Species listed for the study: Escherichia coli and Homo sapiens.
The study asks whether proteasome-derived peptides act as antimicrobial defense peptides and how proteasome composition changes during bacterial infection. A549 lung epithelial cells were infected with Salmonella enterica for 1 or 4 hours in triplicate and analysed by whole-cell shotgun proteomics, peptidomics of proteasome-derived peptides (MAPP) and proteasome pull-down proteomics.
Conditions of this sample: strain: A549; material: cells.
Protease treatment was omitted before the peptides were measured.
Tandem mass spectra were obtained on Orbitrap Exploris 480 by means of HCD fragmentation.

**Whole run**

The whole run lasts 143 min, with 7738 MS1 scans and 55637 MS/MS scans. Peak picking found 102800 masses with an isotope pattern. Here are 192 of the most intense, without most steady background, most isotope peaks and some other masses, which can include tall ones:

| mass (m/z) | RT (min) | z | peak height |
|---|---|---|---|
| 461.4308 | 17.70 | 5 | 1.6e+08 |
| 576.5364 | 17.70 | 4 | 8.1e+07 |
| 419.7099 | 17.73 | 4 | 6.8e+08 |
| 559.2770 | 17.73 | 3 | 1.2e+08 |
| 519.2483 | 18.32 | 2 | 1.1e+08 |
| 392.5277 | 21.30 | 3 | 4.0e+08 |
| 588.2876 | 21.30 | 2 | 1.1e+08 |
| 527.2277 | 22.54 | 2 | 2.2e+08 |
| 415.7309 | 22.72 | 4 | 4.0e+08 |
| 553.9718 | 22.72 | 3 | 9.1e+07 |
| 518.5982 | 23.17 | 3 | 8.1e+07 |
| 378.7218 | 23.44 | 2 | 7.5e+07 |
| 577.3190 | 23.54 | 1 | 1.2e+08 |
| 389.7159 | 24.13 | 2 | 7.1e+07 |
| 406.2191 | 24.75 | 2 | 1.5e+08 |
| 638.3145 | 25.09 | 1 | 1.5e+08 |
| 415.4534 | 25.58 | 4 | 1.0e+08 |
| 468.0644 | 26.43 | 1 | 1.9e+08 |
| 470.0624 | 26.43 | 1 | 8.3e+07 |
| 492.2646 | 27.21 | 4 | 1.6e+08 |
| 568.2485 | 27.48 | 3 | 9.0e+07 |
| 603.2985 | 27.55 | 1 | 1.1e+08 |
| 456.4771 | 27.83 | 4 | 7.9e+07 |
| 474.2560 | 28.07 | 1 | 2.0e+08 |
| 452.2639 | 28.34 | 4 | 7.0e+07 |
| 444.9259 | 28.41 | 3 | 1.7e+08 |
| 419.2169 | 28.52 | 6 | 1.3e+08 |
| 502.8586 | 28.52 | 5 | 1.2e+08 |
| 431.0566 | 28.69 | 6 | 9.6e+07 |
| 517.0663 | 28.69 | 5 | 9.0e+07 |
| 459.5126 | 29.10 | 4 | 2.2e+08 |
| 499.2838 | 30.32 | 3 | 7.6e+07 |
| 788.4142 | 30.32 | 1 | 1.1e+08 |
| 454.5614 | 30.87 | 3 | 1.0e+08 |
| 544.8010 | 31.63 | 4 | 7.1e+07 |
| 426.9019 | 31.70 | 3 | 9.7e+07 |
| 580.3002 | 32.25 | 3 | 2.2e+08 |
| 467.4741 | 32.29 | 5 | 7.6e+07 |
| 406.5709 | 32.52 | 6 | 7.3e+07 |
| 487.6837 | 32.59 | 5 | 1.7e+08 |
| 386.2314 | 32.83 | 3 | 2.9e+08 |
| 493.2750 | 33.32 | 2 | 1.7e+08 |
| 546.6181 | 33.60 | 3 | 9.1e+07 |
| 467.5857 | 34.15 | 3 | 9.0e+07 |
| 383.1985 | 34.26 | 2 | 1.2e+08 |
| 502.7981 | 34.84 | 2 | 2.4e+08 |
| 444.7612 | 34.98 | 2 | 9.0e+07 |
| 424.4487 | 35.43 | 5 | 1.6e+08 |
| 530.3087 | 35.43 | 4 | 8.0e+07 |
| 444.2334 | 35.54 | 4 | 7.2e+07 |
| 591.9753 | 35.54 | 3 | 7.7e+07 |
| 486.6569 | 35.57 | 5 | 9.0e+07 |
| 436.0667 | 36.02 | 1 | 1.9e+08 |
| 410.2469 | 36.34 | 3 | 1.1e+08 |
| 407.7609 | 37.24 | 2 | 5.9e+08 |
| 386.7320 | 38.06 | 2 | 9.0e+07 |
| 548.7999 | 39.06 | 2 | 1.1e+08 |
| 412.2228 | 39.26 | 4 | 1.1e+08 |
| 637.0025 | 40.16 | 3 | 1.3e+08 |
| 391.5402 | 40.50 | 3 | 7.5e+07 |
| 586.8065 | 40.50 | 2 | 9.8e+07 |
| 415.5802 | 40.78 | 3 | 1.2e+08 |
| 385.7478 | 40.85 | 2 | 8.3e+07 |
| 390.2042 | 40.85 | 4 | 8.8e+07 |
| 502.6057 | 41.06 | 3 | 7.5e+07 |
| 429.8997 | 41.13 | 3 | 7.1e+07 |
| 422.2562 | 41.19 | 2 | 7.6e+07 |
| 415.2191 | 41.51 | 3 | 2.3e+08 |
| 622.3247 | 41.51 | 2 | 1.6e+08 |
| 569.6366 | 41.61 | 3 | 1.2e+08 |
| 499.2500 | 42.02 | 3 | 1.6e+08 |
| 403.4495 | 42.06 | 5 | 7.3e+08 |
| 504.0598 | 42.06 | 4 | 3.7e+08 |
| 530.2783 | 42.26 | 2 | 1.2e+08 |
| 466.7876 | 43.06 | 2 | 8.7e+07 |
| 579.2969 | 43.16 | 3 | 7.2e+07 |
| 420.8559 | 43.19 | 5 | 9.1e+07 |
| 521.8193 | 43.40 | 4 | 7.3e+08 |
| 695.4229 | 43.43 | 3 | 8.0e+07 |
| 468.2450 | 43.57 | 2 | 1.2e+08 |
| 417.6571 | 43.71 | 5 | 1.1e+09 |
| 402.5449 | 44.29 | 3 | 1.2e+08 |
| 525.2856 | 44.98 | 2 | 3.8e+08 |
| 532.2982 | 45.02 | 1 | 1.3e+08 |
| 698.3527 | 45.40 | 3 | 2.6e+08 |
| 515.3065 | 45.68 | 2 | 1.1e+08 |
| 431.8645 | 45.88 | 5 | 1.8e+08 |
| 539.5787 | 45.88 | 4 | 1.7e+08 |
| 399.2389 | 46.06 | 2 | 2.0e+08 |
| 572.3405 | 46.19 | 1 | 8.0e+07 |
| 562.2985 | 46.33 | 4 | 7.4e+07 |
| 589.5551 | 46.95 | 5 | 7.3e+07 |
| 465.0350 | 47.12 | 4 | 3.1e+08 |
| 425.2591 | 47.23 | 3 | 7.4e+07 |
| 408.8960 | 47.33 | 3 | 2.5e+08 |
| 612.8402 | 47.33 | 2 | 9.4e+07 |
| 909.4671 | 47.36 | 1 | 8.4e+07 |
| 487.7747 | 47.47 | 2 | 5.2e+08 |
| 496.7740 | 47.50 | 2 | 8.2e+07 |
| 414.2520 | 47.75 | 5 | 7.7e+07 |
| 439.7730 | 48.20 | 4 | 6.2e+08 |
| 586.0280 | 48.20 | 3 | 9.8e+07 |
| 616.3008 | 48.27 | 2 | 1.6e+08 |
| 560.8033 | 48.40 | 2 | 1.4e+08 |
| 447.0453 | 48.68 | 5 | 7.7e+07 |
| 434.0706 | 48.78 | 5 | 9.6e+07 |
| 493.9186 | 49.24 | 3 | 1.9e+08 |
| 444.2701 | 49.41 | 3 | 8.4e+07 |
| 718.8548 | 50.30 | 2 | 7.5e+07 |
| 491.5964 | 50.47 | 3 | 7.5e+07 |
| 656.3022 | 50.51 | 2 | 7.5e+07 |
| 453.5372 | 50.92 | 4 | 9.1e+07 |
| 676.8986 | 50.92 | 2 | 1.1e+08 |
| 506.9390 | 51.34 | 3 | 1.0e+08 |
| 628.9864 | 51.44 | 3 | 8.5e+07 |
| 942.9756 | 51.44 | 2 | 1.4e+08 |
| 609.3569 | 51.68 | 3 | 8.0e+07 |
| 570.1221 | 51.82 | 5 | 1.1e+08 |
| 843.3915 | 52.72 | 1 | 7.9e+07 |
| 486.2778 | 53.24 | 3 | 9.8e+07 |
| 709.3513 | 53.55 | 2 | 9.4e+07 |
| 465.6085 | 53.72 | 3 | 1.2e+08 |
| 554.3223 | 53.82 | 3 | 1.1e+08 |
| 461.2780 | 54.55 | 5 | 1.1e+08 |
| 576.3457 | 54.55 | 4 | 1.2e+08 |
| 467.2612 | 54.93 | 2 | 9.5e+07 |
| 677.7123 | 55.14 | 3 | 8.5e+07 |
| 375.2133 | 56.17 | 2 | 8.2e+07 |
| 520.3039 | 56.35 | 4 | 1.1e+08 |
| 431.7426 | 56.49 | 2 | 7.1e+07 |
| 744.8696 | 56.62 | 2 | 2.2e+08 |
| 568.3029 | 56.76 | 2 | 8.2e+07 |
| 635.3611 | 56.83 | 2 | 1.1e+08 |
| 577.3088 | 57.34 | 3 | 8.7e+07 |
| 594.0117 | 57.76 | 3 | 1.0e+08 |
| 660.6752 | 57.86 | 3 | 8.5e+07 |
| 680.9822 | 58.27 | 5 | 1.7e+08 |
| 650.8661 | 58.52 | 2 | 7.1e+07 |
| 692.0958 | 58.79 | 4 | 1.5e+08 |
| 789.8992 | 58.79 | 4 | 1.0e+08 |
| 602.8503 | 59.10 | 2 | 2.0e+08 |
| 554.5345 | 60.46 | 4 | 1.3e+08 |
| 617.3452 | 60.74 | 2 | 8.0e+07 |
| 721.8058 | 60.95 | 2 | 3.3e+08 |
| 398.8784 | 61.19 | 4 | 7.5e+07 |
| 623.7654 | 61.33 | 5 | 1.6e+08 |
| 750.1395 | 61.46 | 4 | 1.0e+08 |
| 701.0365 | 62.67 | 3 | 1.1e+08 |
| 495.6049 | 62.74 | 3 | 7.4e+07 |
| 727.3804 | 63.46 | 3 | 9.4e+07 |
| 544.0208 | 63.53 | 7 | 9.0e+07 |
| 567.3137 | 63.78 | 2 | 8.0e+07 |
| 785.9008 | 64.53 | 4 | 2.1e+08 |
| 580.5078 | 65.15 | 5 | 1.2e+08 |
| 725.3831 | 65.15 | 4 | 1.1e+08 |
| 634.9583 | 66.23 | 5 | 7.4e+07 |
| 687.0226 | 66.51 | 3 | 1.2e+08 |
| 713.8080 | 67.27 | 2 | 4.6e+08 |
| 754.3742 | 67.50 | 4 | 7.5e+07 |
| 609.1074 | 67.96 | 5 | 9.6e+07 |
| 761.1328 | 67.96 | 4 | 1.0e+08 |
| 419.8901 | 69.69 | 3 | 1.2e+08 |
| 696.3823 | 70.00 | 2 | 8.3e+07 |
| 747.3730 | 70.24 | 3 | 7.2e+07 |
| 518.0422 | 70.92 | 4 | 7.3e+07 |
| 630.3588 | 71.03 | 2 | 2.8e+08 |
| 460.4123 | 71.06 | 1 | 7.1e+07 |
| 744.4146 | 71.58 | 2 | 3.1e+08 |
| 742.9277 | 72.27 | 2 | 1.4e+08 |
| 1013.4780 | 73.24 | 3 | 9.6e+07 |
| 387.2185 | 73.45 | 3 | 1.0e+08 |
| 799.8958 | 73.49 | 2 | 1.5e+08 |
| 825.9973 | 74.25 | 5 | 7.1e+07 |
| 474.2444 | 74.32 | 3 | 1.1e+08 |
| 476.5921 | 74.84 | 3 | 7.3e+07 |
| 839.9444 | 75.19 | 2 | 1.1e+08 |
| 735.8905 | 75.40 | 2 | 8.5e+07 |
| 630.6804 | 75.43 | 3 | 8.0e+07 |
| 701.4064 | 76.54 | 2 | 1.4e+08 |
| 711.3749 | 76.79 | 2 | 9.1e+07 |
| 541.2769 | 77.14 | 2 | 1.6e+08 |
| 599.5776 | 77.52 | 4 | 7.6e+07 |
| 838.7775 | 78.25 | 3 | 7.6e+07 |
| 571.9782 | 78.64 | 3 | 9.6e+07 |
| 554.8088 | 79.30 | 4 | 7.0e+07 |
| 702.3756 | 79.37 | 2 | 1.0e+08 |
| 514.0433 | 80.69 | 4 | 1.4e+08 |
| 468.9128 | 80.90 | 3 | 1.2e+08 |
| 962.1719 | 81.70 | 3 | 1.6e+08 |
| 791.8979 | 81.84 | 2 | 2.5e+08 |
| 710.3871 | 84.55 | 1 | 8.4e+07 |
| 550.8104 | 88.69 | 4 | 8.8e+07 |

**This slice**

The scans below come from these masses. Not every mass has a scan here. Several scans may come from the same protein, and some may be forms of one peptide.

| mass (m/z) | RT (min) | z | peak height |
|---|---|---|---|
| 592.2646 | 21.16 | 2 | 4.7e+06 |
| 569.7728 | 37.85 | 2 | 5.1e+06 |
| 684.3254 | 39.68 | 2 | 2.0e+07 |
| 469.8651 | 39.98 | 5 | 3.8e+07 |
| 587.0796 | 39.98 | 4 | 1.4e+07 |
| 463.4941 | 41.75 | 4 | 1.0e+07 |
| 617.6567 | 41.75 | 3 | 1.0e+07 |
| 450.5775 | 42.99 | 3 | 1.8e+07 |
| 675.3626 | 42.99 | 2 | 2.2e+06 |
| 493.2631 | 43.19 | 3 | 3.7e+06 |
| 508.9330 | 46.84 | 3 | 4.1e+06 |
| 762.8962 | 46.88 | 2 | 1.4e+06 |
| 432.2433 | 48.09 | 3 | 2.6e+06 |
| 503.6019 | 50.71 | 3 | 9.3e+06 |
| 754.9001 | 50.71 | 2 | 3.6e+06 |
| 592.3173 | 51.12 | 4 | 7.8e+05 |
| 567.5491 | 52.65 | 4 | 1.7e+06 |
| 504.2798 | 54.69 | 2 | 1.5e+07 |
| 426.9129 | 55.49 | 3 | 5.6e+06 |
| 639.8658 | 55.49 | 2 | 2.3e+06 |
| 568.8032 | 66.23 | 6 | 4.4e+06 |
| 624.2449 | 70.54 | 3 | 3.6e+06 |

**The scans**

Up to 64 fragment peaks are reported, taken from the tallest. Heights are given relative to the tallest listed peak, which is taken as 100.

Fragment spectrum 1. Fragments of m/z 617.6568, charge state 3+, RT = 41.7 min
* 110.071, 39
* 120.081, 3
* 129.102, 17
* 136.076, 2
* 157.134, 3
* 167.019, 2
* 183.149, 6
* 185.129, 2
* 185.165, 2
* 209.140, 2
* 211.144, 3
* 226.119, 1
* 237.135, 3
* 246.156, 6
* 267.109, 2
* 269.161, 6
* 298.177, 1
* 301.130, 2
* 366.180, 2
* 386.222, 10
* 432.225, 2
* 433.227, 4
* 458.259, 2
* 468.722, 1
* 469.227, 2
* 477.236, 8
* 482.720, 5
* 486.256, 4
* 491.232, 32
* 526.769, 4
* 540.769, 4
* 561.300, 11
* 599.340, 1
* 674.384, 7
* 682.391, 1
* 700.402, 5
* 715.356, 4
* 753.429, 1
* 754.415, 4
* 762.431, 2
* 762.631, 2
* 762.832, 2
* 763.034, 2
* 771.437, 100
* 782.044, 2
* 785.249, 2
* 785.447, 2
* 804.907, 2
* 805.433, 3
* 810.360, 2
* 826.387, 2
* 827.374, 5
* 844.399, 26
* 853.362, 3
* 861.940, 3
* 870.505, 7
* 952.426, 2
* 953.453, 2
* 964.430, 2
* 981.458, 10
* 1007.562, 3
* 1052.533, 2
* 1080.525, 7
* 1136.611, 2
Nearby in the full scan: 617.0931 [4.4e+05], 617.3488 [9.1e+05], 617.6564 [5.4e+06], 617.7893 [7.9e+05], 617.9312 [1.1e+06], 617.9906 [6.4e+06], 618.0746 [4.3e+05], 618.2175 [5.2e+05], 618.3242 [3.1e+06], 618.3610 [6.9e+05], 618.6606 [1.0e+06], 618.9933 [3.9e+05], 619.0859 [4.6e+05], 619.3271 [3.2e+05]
Explained peaks:
246.156 y2
561.300 y5
674.384 y6
771.437 y7
386.222 y7++
870.505 y8
1007.562 y9
1136.611 y10
804.907 y14++
861.940 y15++
715.356 b6
844.399 b7
981.458 b8
491.232 b8++
1080.525 b9
540.769 b9++
753.429 y7-H2O
754.415 y7-NH3
226.119 b2-NH3
826.387 b7-H2O
827.374 b7-NH3
964.430 b8-NH3
482.720 b8-NH3++
1052.533 a9
183.149 int. PL-CO
209.140 int. HV-CO
211.144 int. PL
237.135 int. HV
267.109 int. EH
298.177 int. PLS
366.180 int. VEH
682.391 int. PLSLDR
110.071 imm. H
Ranking:
  KNMQNVEHVPLSLDRA	99%

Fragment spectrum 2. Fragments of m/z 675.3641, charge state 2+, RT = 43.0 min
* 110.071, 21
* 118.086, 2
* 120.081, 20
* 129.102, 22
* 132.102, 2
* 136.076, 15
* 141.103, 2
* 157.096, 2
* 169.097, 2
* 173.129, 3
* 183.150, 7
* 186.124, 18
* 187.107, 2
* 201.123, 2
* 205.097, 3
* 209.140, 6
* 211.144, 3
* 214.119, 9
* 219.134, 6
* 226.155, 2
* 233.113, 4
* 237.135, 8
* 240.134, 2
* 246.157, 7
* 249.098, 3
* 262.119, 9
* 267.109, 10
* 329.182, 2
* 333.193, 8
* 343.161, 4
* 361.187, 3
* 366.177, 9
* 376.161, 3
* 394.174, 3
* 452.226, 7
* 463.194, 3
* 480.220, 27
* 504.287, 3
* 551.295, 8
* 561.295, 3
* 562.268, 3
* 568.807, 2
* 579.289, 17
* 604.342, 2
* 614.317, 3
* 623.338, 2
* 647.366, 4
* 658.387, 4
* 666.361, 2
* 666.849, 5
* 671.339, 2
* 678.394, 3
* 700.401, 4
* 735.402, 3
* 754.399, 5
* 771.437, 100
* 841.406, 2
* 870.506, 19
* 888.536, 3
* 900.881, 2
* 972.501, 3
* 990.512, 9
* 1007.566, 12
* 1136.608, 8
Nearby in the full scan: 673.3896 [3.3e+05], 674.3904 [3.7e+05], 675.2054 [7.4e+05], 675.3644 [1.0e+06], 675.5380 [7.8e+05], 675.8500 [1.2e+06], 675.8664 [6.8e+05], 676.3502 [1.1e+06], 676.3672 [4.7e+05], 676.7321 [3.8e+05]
Relative to scan 1, the neutral mass is about 501.23 Da lighter. Shared peaks include that scan's y2, y5, y7, y8, y9 and y10. Moved by the same mass: that scan's b6 to 214.119 (b2 here), b7 to 343.161 (b3 here), b8 to 480.220 (b4 here), b9 to 579.289 (b5 here).
Explained peaks:
246.157 y2
361.187 y3
561.295 y5
771.437 y7
870.506 y8
1007.566 y9
504.287 y9++
1136.608 y10
568.807 y10++
214.119 b2
343.161 b3
480.220 b4
579.289 b5
329.182 y6-NH3++
463.194 b4-NH3
562.268 b5-NH3
186.124 a2
452.226 a4
551.295 a5
666.361 precursor-H2O++
666.849 precursor-NH3++
173.129 int. LS-CO
183.150 int. PL-CO
201.123 int. LS
209.140 int. HV-CO
211.144 int. PL
237.135 int. HV
249.098 int. EH-H2O
267.109 int. EH
366.177 int. VEH
110.071 imm. H
Ranking:
  NVEHVPLSLDRA	99%

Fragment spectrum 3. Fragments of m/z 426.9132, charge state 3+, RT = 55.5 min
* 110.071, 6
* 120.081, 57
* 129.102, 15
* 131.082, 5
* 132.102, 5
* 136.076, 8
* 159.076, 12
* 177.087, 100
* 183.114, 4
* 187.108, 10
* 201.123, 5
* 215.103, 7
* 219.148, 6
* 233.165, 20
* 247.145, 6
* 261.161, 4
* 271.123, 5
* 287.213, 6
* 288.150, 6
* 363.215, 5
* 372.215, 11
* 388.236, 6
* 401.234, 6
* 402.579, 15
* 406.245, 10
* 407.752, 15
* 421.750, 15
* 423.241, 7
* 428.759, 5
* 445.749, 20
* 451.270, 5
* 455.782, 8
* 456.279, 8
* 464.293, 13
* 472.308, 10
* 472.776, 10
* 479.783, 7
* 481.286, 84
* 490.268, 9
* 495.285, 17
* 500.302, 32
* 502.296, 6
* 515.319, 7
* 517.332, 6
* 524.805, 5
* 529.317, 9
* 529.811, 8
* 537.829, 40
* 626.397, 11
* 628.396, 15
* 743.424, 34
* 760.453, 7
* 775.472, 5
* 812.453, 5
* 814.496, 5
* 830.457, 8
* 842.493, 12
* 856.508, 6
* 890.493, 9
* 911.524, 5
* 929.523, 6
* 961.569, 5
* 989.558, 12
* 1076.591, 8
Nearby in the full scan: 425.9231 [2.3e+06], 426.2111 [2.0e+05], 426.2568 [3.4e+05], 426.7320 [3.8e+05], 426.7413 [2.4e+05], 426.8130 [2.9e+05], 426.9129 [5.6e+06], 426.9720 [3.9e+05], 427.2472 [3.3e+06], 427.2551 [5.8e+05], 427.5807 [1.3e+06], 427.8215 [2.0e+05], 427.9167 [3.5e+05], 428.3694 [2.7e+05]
Explained peaks:
177.087 y2
288.150 b2
401.234 b3
201.123 b3++
500.302 b4
628.396 b5
743.424 b6
372.215 b6++
842.493 b7
421.750 b7++
989.558 b8
495.285 b8++
159.076 y2-H2O
271.123 b2-NH3
363.215 b6-H2O++
472.308 a4
814.496 a7
961.569 a8
187.108 int. DV-CO
215.103 int. DV
219.148 int. VF-CO
233.165 int. FI-CO
247.145 int. VF
261.161 int. FI
456.279 int. LVKD
490.268 int. KDVF
120.081 imm. F
Ranking:
  MRLVKDVFISA	99%

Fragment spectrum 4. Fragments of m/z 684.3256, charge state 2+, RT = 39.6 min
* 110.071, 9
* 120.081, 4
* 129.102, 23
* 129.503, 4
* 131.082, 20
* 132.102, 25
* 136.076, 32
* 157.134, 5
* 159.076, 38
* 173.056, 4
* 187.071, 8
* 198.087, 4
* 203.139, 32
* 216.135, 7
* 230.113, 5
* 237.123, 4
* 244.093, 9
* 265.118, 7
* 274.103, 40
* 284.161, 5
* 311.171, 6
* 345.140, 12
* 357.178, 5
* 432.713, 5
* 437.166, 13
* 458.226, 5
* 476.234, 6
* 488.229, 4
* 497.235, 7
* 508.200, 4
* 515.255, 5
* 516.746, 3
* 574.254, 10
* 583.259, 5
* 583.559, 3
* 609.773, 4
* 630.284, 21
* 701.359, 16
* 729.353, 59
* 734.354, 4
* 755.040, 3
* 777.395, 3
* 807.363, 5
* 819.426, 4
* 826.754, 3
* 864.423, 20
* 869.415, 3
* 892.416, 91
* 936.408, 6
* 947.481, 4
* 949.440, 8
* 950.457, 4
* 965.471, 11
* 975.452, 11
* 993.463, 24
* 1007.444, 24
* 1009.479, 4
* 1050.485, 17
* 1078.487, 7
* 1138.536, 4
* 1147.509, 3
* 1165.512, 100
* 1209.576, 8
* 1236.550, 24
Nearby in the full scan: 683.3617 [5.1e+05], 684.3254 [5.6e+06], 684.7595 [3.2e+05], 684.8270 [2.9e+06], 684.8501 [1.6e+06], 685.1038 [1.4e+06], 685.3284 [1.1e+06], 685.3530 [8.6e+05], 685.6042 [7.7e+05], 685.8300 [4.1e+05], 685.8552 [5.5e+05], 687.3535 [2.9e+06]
Explained peaks:
132.102 y1
203.139 y2
476.234 y5
1138.536 y10
1209.576 y11
159.076 b2
230.113 b3
515.255 b5
630.284 b6
729.353 b7
892.416 b8
993.463 b9
497.235 b9++
1050.485 b10
1165.512 b11
583.259 b11++
1236.550 b12
357.178 y4-H2O
458.226 y5-H2O
975.452 b9-H2O
488.229 b9-H2O++
516.746 b10-H2O++
1147.509 b11-H2O
574.254 b11-H2O++
609.773 b12-H2O++
131.082 a2
701.359 a7
864.423 a8
965.471 a9
173.056 int. GD
187.071 int. DA
237.123 int. YT-CO
244.093 int. GDA
265.118 int. YT
274.103 int. TGD
345.140 int. TGDA
437.166 int. YTGD
136.076 imm. Y
Ranking:
  SAAERDVYTGDAL	99%

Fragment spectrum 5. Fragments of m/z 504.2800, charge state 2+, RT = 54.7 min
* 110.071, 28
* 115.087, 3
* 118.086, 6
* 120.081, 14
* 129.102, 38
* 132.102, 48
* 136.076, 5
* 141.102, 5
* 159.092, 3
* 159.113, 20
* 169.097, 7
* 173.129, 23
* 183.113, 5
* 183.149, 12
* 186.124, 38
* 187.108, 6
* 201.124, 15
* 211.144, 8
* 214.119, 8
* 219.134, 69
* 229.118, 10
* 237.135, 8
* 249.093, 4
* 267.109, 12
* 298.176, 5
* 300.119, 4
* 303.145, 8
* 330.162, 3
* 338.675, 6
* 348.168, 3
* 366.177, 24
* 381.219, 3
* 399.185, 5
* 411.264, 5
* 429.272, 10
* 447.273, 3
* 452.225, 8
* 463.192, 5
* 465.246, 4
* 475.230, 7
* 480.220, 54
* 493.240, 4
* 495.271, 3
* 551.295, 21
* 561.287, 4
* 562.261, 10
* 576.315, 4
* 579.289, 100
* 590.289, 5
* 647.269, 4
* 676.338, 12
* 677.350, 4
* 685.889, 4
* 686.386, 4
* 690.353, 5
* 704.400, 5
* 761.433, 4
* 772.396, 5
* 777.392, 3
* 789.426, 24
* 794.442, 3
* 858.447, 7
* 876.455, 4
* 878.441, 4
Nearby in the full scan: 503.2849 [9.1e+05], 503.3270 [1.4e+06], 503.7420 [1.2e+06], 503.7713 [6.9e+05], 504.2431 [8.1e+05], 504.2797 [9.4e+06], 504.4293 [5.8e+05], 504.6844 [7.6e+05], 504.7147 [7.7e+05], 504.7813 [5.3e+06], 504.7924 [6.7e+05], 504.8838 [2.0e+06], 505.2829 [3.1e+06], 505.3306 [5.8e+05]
Against scan 2, the neutral mass is about 342.17 Da lighter. The peaks in common include that scan's b2, b4 and b5. Shifted by that mass: scan 2's y5 to 219.134 (y2 here), y7 to 429.272 (y4 here), y10 to 794.442 (y7 here).
Explained peaks:
132.102 y1
219.134 y2
429.272 y4
794.442 y7
214.119 b2
480.220 b4
579.289 b5
676.338 b6
338.675 b6++
789.426 b7
876.455 b8
201.124 y2-H2O
411.264 y4-H2O
463.192 b4-NH3
562.261 b5-NH3
330.162 b6-NH3++
772.396 b7-NH3
858.447 b8-H2O
186.124 a2
452.225 a4
551.295 a5
761.433 a7
495.271 precursor-H2O++
183.149 int. PL-CO
211.144 int. PL
229.118 int. VE
237.135 int. HV
267.109 int. EH
298.176 int. PLS
348.168 int. VEH-H2O
366.177 int. VEH
447.273 int. HVPL
465.246 int. VEHV
110.071 imm. H
Ranking:
  NVEHVPLSL	99%

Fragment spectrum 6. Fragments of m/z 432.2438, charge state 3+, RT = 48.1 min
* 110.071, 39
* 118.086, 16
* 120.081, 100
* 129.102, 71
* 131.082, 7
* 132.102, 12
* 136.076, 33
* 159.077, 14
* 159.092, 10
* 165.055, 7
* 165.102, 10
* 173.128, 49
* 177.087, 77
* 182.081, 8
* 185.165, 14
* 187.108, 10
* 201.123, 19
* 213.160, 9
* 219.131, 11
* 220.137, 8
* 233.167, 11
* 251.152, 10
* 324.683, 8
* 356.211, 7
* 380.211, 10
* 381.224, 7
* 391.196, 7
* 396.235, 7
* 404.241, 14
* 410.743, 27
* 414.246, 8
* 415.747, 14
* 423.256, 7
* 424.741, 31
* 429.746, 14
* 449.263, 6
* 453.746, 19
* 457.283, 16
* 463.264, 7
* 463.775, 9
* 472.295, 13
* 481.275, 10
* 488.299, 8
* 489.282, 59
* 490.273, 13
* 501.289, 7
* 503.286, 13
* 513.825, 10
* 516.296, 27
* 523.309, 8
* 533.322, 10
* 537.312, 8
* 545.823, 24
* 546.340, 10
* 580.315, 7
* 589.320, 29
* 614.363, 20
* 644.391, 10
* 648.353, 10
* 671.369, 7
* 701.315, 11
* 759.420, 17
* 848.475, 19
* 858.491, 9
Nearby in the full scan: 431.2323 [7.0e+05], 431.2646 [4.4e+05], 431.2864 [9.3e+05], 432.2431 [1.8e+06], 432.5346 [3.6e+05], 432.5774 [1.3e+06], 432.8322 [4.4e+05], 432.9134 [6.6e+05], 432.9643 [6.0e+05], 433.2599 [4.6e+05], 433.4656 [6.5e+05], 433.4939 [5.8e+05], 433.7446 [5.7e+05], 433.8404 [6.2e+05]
Against scan 3, the neutral mass is about 15.99 Da heavier. Shared peaks include that scan's y2. Moved by the same mass, divided by the ion's charge: that scan's b4 to 516.296, b5 to 644.391, b6 to 759.420, b6++ to 380.211, b7 to 858.491.
Explained peaks:
177.087 y2
516.296 b4
644.391 b5
759.420 b6
380.211 b6++
858.491 b7
429.746 b7++
503.286 b8++
159.077 y2-H2O
488.299 a4
120.081 imm. F
Ranking:
  M[Oxidation]RLVKDVFISA	99%

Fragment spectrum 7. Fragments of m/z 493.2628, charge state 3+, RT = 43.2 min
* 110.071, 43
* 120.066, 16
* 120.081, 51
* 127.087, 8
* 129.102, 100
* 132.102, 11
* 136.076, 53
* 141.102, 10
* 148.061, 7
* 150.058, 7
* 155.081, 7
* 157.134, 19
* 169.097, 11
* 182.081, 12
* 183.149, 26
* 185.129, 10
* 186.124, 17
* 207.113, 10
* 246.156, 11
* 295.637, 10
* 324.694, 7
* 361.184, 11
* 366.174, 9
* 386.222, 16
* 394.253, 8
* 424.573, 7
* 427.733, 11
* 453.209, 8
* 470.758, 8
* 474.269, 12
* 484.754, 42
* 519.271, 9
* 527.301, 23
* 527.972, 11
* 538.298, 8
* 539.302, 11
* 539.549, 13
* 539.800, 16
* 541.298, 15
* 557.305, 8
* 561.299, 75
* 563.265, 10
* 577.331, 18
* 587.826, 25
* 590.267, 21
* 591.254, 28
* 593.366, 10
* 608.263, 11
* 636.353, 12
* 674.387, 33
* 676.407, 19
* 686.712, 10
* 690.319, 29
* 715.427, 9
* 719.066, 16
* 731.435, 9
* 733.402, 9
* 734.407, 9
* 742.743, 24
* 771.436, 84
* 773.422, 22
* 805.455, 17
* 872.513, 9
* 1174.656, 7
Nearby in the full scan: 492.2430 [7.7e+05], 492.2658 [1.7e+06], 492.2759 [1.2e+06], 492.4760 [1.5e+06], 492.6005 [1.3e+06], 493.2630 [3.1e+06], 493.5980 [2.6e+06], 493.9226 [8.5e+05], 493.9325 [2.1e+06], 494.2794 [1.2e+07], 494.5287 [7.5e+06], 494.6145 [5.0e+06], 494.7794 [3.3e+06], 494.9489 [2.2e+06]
Against scan 2, the neutral mass is about 128.05 Da heavier. Shared peaks include that scan's y2, y3, y5 and y7.
Explained peaks:
246.156 y2
361.184 y3
474.269 y4
561.299 y5
674.387 y6
771.436 y7
386.222 y7++
453.209 b4-H2O
590.267 b5-H2O
591.254 b5-NH3
295.637 b5-H2O++
690.319 b6-NH3
110.071 imm. H
Ranking:
  QNVEHVPLSLDRA	99%

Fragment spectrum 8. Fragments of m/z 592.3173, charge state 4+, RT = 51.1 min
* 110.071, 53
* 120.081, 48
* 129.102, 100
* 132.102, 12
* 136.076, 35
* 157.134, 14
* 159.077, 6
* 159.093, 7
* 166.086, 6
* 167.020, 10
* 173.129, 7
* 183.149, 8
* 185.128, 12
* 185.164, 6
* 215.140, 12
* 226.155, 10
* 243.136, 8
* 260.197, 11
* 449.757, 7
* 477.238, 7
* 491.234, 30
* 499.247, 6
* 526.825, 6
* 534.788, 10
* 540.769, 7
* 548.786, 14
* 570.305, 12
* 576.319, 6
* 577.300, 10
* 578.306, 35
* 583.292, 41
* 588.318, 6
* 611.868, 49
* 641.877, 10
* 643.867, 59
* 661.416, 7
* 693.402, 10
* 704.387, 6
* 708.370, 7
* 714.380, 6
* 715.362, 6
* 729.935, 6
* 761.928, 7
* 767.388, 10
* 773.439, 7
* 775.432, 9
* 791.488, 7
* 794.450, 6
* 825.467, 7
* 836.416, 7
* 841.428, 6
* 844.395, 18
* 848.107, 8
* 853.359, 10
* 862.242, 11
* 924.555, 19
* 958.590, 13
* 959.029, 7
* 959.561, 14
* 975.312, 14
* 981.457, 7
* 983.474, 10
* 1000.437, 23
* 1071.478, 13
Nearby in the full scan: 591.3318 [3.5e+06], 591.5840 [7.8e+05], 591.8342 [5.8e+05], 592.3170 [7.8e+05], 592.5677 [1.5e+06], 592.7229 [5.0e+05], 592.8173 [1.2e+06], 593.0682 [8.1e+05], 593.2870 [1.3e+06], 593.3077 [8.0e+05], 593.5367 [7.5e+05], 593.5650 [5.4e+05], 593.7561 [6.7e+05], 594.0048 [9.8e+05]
Relative to scan 1, this peptide measures about 515.29 Da heavier. Shared peaks include that scan's b6, b7, b8, b8++ and b9++. Shifted by that mass, divided by the ion's charge: that scan's y7++ to 643.867 (y11++ here).
Explained peaks:
643.867 y11++
693.402 y12++
761.928 y13++
715.362 b6
844.395 b7
981.457 b8
491.234 b8++
540.769 b9++
588.318 y5-NH3
611.868 y11-CH4SO++
729.935 y13-CH4SO++
576.319 precursor-CH4SO++++
110.071 imm. H
Ranking:
  KNMQNVEHVPLSLDRAM[Oxidation]RLV	60%
  something else	40%

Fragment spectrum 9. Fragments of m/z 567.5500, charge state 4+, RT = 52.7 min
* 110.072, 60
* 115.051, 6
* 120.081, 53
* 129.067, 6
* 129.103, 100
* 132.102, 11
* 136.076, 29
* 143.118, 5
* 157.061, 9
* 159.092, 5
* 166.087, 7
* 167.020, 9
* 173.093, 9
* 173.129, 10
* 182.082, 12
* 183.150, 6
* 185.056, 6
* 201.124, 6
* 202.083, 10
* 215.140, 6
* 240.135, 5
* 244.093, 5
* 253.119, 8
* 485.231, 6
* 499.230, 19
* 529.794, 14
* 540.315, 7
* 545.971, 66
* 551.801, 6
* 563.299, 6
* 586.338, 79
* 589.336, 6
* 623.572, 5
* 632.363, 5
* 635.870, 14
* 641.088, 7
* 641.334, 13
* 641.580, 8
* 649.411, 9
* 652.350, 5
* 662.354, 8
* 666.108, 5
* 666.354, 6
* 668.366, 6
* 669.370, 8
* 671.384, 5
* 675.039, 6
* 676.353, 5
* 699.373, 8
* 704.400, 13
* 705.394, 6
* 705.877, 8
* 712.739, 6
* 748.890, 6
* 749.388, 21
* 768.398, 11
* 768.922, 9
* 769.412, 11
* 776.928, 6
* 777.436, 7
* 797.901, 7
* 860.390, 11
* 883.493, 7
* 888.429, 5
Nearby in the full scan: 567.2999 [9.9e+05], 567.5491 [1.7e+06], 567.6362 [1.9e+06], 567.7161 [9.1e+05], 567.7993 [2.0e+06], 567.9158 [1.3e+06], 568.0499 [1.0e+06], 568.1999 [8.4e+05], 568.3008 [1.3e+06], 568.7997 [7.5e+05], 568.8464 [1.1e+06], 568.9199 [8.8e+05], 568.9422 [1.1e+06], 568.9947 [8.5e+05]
Explained peaks:
132.102 y1
586.338 y10++
635.870 y11++
704.400 y12++
768.922 y13++
545.971 y14+++
860.390 b7
499.230 b8++
563.299 precursor-NH3++++
110.072 imm. H
Ranking:
  KNM[Oxidation]QNVEHVPLSLDRAMRL	90%

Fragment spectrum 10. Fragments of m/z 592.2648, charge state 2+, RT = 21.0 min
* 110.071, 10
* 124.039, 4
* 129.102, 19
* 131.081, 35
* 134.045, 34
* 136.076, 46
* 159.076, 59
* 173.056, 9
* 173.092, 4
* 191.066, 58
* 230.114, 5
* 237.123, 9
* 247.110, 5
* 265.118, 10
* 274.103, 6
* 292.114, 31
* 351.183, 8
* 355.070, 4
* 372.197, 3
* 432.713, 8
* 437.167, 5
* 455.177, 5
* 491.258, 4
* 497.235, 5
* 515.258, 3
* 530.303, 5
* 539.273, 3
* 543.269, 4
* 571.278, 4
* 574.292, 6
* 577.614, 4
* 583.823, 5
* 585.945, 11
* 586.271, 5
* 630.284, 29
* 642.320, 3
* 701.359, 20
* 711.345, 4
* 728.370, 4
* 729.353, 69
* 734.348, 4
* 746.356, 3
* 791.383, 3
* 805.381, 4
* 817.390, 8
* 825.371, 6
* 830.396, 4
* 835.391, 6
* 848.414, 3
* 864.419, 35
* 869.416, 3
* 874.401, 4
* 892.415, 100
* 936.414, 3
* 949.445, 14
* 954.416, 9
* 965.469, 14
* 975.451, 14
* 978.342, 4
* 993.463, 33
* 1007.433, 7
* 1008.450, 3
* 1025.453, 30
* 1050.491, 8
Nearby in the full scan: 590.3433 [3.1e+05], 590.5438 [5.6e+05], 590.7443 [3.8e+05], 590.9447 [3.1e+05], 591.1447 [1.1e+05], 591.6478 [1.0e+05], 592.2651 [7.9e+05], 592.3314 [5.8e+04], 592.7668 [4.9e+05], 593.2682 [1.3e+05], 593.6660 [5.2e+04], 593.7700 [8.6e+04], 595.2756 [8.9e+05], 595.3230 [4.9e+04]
Compared with scan 4, the neutral mass is about 184.12 Da lighter. Shared peaks include scan 4's b3, b5, b6, b7, b8, b9, b9++ and b10. Shifted by that mass: that scan's y5 to 292.114 (y3 here), y10 to 954.416 (y8 here), y11 to 1025.453 (y9 here).
Explained peaks:
134.045 y1
191.066 y2
292.114 y3
455.177 y4
825.371 y7
954.416 y8
1025.453 y9
159.076 b2
230.114 b3
515.258 b5
630.284 b6
729.353 b7
892.415 b8
993.463 b9
497.235 b9++
1050.491 b10
173.056 y2-H2O
274.103 y3-H2O
437.167 y4-H2O
936.414 y8-H2O
1007.433 y9-H2O
711.345 b7-H2O
874.401 b8-H2O
975.451 b9-H2O
131.081 a2
701.359 a7
864.419 a8
965.469 a9
237.123 int. YT-CO
247.110 int. YT-H2O
265.118 int. YT
136.076 imm. Y
Ranking:
  SAAERDVYTGD	99%

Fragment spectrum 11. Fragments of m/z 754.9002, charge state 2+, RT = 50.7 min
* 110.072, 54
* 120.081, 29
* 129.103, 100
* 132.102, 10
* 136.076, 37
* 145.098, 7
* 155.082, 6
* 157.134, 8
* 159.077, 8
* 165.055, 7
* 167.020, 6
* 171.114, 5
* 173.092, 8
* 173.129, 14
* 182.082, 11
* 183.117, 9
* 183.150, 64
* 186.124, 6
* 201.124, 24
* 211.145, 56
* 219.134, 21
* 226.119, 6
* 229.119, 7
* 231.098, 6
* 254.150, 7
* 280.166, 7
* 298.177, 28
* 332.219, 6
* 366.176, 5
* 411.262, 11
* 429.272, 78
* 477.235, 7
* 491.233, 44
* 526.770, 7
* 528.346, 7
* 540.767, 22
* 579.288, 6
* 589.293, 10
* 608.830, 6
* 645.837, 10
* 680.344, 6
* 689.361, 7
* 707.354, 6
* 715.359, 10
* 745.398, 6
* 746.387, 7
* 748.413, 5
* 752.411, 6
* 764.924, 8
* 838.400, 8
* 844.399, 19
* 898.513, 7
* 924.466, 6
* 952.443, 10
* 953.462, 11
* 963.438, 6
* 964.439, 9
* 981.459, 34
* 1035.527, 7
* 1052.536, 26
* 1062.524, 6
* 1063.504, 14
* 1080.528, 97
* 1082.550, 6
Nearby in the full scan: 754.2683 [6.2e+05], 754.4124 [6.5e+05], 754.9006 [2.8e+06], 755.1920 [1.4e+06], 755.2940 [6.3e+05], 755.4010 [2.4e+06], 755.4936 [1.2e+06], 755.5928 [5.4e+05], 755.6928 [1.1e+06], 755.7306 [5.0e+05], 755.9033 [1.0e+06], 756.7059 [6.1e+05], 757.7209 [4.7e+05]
Compared with scan 1, this peptide measures about 342.16 Da lighter. Shared peaks include that scan's b6, b7, b8, b8++, b9 and b9++. Shifted by that mass: that scan's y5 to 219.134 (y2 here), y6 to 332.219 (y3 here), y7 to 429.272 (y4 here), y8 to 528.346 (y5 here).
Explained peaks:
132.102 y1
219.134 y2
332.219 y3
429.272 y4
528.346 y5
715.359 b6
844.399 b7
981.459 b8
491.233 b8++
1080.528 b9
540.767 b9++
589.293 b10++
645.837 b11++
201.124 y2-H2O
411.262 y4-H2O
226.119 b2-NH3
964.439 b8-NH3
1062.524 b9-H2O
1063.504 b9-NH3
680.344 b12-H2O++
953.462 a8
1052.536 a9
746.387 precursor-NH3++
183.150 int. PL-CO
211.145 int. PL
229.119 int. VE
280.166 int. PLS-H2O
298.177 int. PLS
366.176 int. VEH
110.072 imm. H
Ranking:
  KNMQNVEHVPLSL	99%

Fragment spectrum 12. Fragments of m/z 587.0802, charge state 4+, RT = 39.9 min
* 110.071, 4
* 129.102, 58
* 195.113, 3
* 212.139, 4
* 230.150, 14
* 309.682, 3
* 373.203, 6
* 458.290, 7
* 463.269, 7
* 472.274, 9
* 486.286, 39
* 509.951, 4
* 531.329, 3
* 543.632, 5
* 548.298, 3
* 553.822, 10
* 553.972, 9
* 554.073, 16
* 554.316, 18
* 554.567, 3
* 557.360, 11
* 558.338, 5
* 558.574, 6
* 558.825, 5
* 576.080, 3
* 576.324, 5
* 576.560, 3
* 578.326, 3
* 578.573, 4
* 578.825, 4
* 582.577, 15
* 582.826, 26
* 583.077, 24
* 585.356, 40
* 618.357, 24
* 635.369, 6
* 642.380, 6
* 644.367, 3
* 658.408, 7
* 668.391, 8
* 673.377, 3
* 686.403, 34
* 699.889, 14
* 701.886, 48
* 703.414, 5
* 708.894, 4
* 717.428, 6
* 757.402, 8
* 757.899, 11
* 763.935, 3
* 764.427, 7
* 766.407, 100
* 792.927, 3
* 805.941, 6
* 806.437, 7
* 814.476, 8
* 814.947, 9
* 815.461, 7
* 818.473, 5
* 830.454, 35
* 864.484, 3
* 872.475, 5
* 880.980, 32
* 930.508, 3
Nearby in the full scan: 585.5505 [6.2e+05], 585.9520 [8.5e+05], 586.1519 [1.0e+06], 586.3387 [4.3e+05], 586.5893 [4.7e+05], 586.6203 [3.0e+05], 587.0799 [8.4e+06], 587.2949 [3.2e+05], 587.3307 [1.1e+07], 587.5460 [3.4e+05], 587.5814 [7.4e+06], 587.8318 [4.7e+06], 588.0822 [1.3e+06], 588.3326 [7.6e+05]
Explained peaks:
531.329 y4
618.357 y5
309.682 y5++
717.428 y6
818.473 y7
673.377 y11++
701.886 y12++
766.407 y13++
830.454 y14++
553.972 y14+++
880.980 y15++
930.508 y16++
373.203 b3
486.286 b4
585.356 b5
686.403 b6
472.274 b8++
764.427 b13++
509.951 b13+++
814.947 b14++
543.632 b14+++
864.484 b15++
757.402 y13-H2O++
757.899 y13-NH3++
872.475 y15-NH3++
668.391 b6-H2O
463.269 b8-H2O++
805.941 b14-H2O++
806.437 b14-NH3++
458.290 a4
557.360 a5
658.408 a6
582.577 precursor-H2O++++
582.826 precursor-NH3++++
212.139 int. TK-H2O
230.150 int. TK
583.077 precursor-NH3++++ isotope
Ranking:
  RICIVTKEGIREETVSLRKD	99%

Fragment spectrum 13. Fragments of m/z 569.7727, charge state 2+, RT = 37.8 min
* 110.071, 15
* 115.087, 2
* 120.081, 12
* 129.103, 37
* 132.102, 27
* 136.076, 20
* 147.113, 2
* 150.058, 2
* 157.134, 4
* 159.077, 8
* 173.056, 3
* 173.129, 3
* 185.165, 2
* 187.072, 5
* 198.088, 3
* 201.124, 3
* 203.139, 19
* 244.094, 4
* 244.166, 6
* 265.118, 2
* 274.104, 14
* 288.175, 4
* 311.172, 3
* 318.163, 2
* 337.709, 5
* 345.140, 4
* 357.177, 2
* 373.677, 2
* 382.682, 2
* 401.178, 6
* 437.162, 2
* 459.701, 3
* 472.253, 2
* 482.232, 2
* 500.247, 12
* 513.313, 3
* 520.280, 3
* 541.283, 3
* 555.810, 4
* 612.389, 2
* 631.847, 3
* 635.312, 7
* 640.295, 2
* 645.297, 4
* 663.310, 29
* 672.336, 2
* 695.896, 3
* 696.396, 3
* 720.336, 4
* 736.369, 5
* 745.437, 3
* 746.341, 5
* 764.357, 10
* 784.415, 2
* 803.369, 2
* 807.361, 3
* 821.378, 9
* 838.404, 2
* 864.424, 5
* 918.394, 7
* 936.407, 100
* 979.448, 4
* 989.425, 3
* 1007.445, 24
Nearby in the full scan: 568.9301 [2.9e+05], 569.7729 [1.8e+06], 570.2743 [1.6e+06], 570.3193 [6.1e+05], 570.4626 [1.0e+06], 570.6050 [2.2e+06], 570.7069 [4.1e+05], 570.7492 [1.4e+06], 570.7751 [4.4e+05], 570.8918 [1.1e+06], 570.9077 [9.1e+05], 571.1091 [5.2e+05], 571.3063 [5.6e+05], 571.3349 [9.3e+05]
Against scan 4, this peptide measures about 229.11 Da lighter. Shared peaks include that scan's y1 and y2. Moved by the same mass, divided by the ion's charge: that scan's b6 to 401.178 (b3 here), b7 to 500.247 (b4 here), b8 to 663.310 (b5 here), b9 to 764.357 (b6 here), b9++ to 382.682 (b6++ here).
Explained peaks:
132.102 y1
203.139 y2
318.163 y3
401.178 b3
500.247 b4
663.310 b5
764.357 b6
382.682 b6++
821.378 b7
936.407 b8
1007.445 b9
357.177 y4-H2O
482.232 b4-H2O
645.297 b5-H2O
746.341 b6-H2O
373.677 b6-H2O++
803.369 b7-H2O
918.394 b8-H2O
459.701 b8-H2O++
989.425 b9-H2O
472.253 a4
635.312 a5
979.448 a9
159.077 int. TG
173.056 int. GD
187.072 int. DA
244.094 int. GDA
265.118 int. YT
274.104 int. TGD
345.140 int. TGDA
136.076 imm. Y
Ranking:
  ERDVYTGDAL	99%

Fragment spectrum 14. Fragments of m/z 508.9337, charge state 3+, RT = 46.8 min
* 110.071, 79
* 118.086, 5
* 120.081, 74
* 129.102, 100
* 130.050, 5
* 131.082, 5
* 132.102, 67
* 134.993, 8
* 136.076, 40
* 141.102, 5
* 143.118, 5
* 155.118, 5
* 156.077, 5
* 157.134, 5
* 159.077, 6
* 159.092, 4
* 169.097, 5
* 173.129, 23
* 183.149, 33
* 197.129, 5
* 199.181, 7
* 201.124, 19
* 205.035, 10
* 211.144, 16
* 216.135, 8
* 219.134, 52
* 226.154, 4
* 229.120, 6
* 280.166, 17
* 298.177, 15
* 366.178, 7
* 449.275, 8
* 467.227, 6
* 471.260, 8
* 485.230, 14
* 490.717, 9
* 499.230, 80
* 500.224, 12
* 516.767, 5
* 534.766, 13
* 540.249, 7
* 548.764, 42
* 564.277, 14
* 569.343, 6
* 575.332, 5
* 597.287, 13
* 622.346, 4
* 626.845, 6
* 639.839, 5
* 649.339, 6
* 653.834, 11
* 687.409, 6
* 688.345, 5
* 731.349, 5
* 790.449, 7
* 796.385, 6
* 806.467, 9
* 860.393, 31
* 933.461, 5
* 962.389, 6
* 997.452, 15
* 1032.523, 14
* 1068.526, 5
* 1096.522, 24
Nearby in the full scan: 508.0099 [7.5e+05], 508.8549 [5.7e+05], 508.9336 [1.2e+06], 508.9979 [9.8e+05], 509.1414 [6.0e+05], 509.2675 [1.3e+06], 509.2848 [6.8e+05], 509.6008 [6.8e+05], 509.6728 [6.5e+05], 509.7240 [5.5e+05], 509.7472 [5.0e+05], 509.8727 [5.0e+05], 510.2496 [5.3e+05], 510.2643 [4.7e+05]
Relative to scan 11, this peptide measures about 15.99 Da heavier. Shared peaks include that scan's y1 and y2. Moved by the same mass, divided by the ion's charge: scan 11's b6 to 731.349, b7 to 860.393, b8 to 997.452, b8++ to 499.230, b9 to 1096.522.
Explained peaks:
132.102 y1
219.134 y2
731.349 b6
366.178 b6++
860.393 b7
997.452 b8
499.230 b8++
1096.522 b9
548.764 b9++
597.287 b10++
653.834 b11++
201.124 y2-H2O
500.224 b4-H2O
490.717 b8-NH3++
1032.523 b9-CH4SO
540.249 b9-NH3++
688.345 b12-H2O++
1068.526 a9
183.149 int. PL-CO
197.129 int. VP
211.144 int. PL
229.120 int. VE
280.166 int. PLS-H2O
298.177 int. PLS
110.071 imm. H
Ranking:
  KNM[Oxidation]QNVEHVPLSL	99%

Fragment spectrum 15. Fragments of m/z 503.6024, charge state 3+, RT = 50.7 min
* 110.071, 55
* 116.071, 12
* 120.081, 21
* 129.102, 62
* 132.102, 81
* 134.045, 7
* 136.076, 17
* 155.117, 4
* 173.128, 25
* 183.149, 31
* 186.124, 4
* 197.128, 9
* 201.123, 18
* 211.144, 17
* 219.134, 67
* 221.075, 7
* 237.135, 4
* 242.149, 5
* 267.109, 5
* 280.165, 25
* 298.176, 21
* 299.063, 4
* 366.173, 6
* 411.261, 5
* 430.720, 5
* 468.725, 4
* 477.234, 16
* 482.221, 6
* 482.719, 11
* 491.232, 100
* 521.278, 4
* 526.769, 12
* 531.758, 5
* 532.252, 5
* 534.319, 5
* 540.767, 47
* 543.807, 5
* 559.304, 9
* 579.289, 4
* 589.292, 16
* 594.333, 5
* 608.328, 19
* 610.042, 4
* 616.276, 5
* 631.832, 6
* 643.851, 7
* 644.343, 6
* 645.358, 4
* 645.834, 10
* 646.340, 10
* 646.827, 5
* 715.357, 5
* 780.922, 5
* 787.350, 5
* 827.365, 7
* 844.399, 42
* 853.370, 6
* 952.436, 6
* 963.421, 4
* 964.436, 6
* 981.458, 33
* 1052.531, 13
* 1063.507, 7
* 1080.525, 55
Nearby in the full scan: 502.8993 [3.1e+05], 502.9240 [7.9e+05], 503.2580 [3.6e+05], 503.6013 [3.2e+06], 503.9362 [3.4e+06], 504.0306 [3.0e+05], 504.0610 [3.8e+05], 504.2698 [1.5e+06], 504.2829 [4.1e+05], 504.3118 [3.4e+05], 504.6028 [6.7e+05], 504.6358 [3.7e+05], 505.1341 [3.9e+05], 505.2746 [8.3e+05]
Same neutral mass as scan 11, in a different charge state and at about the same time. Shared peaks include that scan's b8, b8++, b9, b9++, b10++, b11++, y1 and y2.
Explained peaks:
132.102 y1
219.134 y2
715.357 b6
844.399 b7
981.458 b8
491.232 b8++
1080.525 b9
540.767 b9++
589.292 b10++
645.834 b11++
201.123 y2-H2O
411.261 y4-H2O
559.304 y10-H2O++
827.365 b7-NH3
964.436 b8-NH3
482.719 b8-NH3++
1063.507 b9-NH3
531.758 b9-H2O++
532.252 b9-NH3++
1052.531 a9
183.149 int. PL-CO
197.128 int. VP
211.144 int. PL
237.135 int. HV
267.109 int. EH
280.165 int. PLS-H2O
298.176 int. PLS
110.071 imm. H
646.340 b11++ isotope
Ranking:
  KNMQNVEHVPLSL	99%

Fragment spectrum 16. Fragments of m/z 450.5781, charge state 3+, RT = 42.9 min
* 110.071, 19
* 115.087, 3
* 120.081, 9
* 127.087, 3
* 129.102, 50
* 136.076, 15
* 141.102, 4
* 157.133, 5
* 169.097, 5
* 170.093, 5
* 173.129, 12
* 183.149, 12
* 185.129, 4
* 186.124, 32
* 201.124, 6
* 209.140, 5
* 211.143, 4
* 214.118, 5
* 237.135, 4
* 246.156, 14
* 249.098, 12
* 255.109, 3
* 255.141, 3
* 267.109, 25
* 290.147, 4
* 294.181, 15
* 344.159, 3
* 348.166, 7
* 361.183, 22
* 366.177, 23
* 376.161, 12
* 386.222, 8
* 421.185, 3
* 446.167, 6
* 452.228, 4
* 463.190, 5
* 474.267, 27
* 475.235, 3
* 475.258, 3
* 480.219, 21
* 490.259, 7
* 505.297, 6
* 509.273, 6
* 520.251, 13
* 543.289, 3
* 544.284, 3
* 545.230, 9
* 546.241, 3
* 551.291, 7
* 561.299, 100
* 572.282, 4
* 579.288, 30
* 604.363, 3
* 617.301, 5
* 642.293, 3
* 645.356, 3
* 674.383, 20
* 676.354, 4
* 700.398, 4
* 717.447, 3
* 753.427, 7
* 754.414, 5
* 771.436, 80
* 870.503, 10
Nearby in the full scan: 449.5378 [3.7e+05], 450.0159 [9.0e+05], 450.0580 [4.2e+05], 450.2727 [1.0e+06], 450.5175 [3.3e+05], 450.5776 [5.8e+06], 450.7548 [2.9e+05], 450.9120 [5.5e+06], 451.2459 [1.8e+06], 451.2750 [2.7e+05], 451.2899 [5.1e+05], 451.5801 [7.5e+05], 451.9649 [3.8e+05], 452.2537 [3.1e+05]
Same neutral mass as scan 2, in a different charge state and at about the same time. Recurring here: scan 2's b2, b4, b5, y2, y3, y5, y7 and y8.
Explained peaks:
246.156 y2
361.183 y3
474.267 y4
561.299 y5
674.383 y6
771.436 y7
386.222 y7++
870.503 y8
214.118 b2
480.219 b4
579.288 b5
290.147 b5++
344.159 y3-NH3
543.289 y5-H2O
753.427 y7-H2O
754.414 y7-NH3
463.190 b4-NH3
186.124 a2
452.228 a4
551.291 a5
173.129 int. LS-CO
183.149 int. PL-CO
201.124 int. LS
209.140 int. HV-CO
211.143 int. PL
237.135 int. HV
249.098 int. EH-H2O
267.109 int. EH
348.166 int. VEH-H2O
366.177 int. VEH
110.071 imm. H
Ranking:
  NVEHVPLSLDRA	99%

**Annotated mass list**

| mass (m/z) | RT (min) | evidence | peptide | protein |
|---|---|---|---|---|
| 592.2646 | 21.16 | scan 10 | SAAERDVYTGD | PSMB1 |
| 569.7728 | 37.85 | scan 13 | ERDVYTGDAL | PSMB1 |
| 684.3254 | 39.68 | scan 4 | SAAERDVYTGDAL | PSMB1 |
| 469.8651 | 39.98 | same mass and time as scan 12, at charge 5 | RICIVTKEGIREETVSLRKD | PSMB1 |
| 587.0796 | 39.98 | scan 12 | RICIVTKEGIREETVSLRKD | PSMB1 |
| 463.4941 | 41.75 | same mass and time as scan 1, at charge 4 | KNMQNVEHVPLSLDRA | PSMB1 |
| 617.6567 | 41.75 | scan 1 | KNMQNVEHVPLSLDRA | PSMB1 |
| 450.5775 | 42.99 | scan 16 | NVEHVPLSLDRA | PSMB1 |
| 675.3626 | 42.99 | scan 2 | NVEHVPLSLDRA | PSMB1 |
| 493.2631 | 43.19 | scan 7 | QNVEHVPLSLDRA | PSMB1 |
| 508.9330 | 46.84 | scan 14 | KNM[Oxidation]QNVEHVPLSL | PSMB1 |
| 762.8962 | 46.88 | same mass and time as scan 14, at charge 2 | KNM[Oxidation]QNVEHVPLSL | PSMB1 |
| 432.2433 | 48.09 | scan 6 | M[Oxidation]RLVKDVFISA | PSMB1 |
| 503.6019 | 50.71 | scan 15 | KNMQNVEHVPLSL | PSMB1 |
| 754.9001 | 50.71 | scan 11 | KNMQNVEHVPLSL | PSMB1 |
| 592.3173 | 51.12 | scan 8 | KNMQNVEHVPLSLDRAM[Oxidation]RLV (uncertain) | PSMB1, if the peptide is right |
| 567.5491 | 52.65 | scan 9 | KNM[Oxidation]QNVEHVPLSLDRAMRL | PSMB1 |
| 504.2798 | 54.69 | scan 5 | NVEHVPLSL | PSMB1 |
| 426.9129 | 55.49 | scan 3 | MRLVKDVFISA | PSMB1 |
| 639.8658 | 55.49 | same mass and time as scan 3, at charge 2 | MRLVKDVFISA | PSMB1 |
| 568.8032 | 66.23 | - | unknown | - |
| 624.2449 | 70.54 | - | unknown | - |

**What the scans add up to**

- Scans 1, 2, 3, 4, 5, 6, 7, 9, 10, 11, 12, 13, 14, 15 and 16: 11 peptides of Proteasome subunit beta type-1 (PSMB1, P20618). These scans cover residues 184-241 of its 241 residues. Scan 8 may belong here too.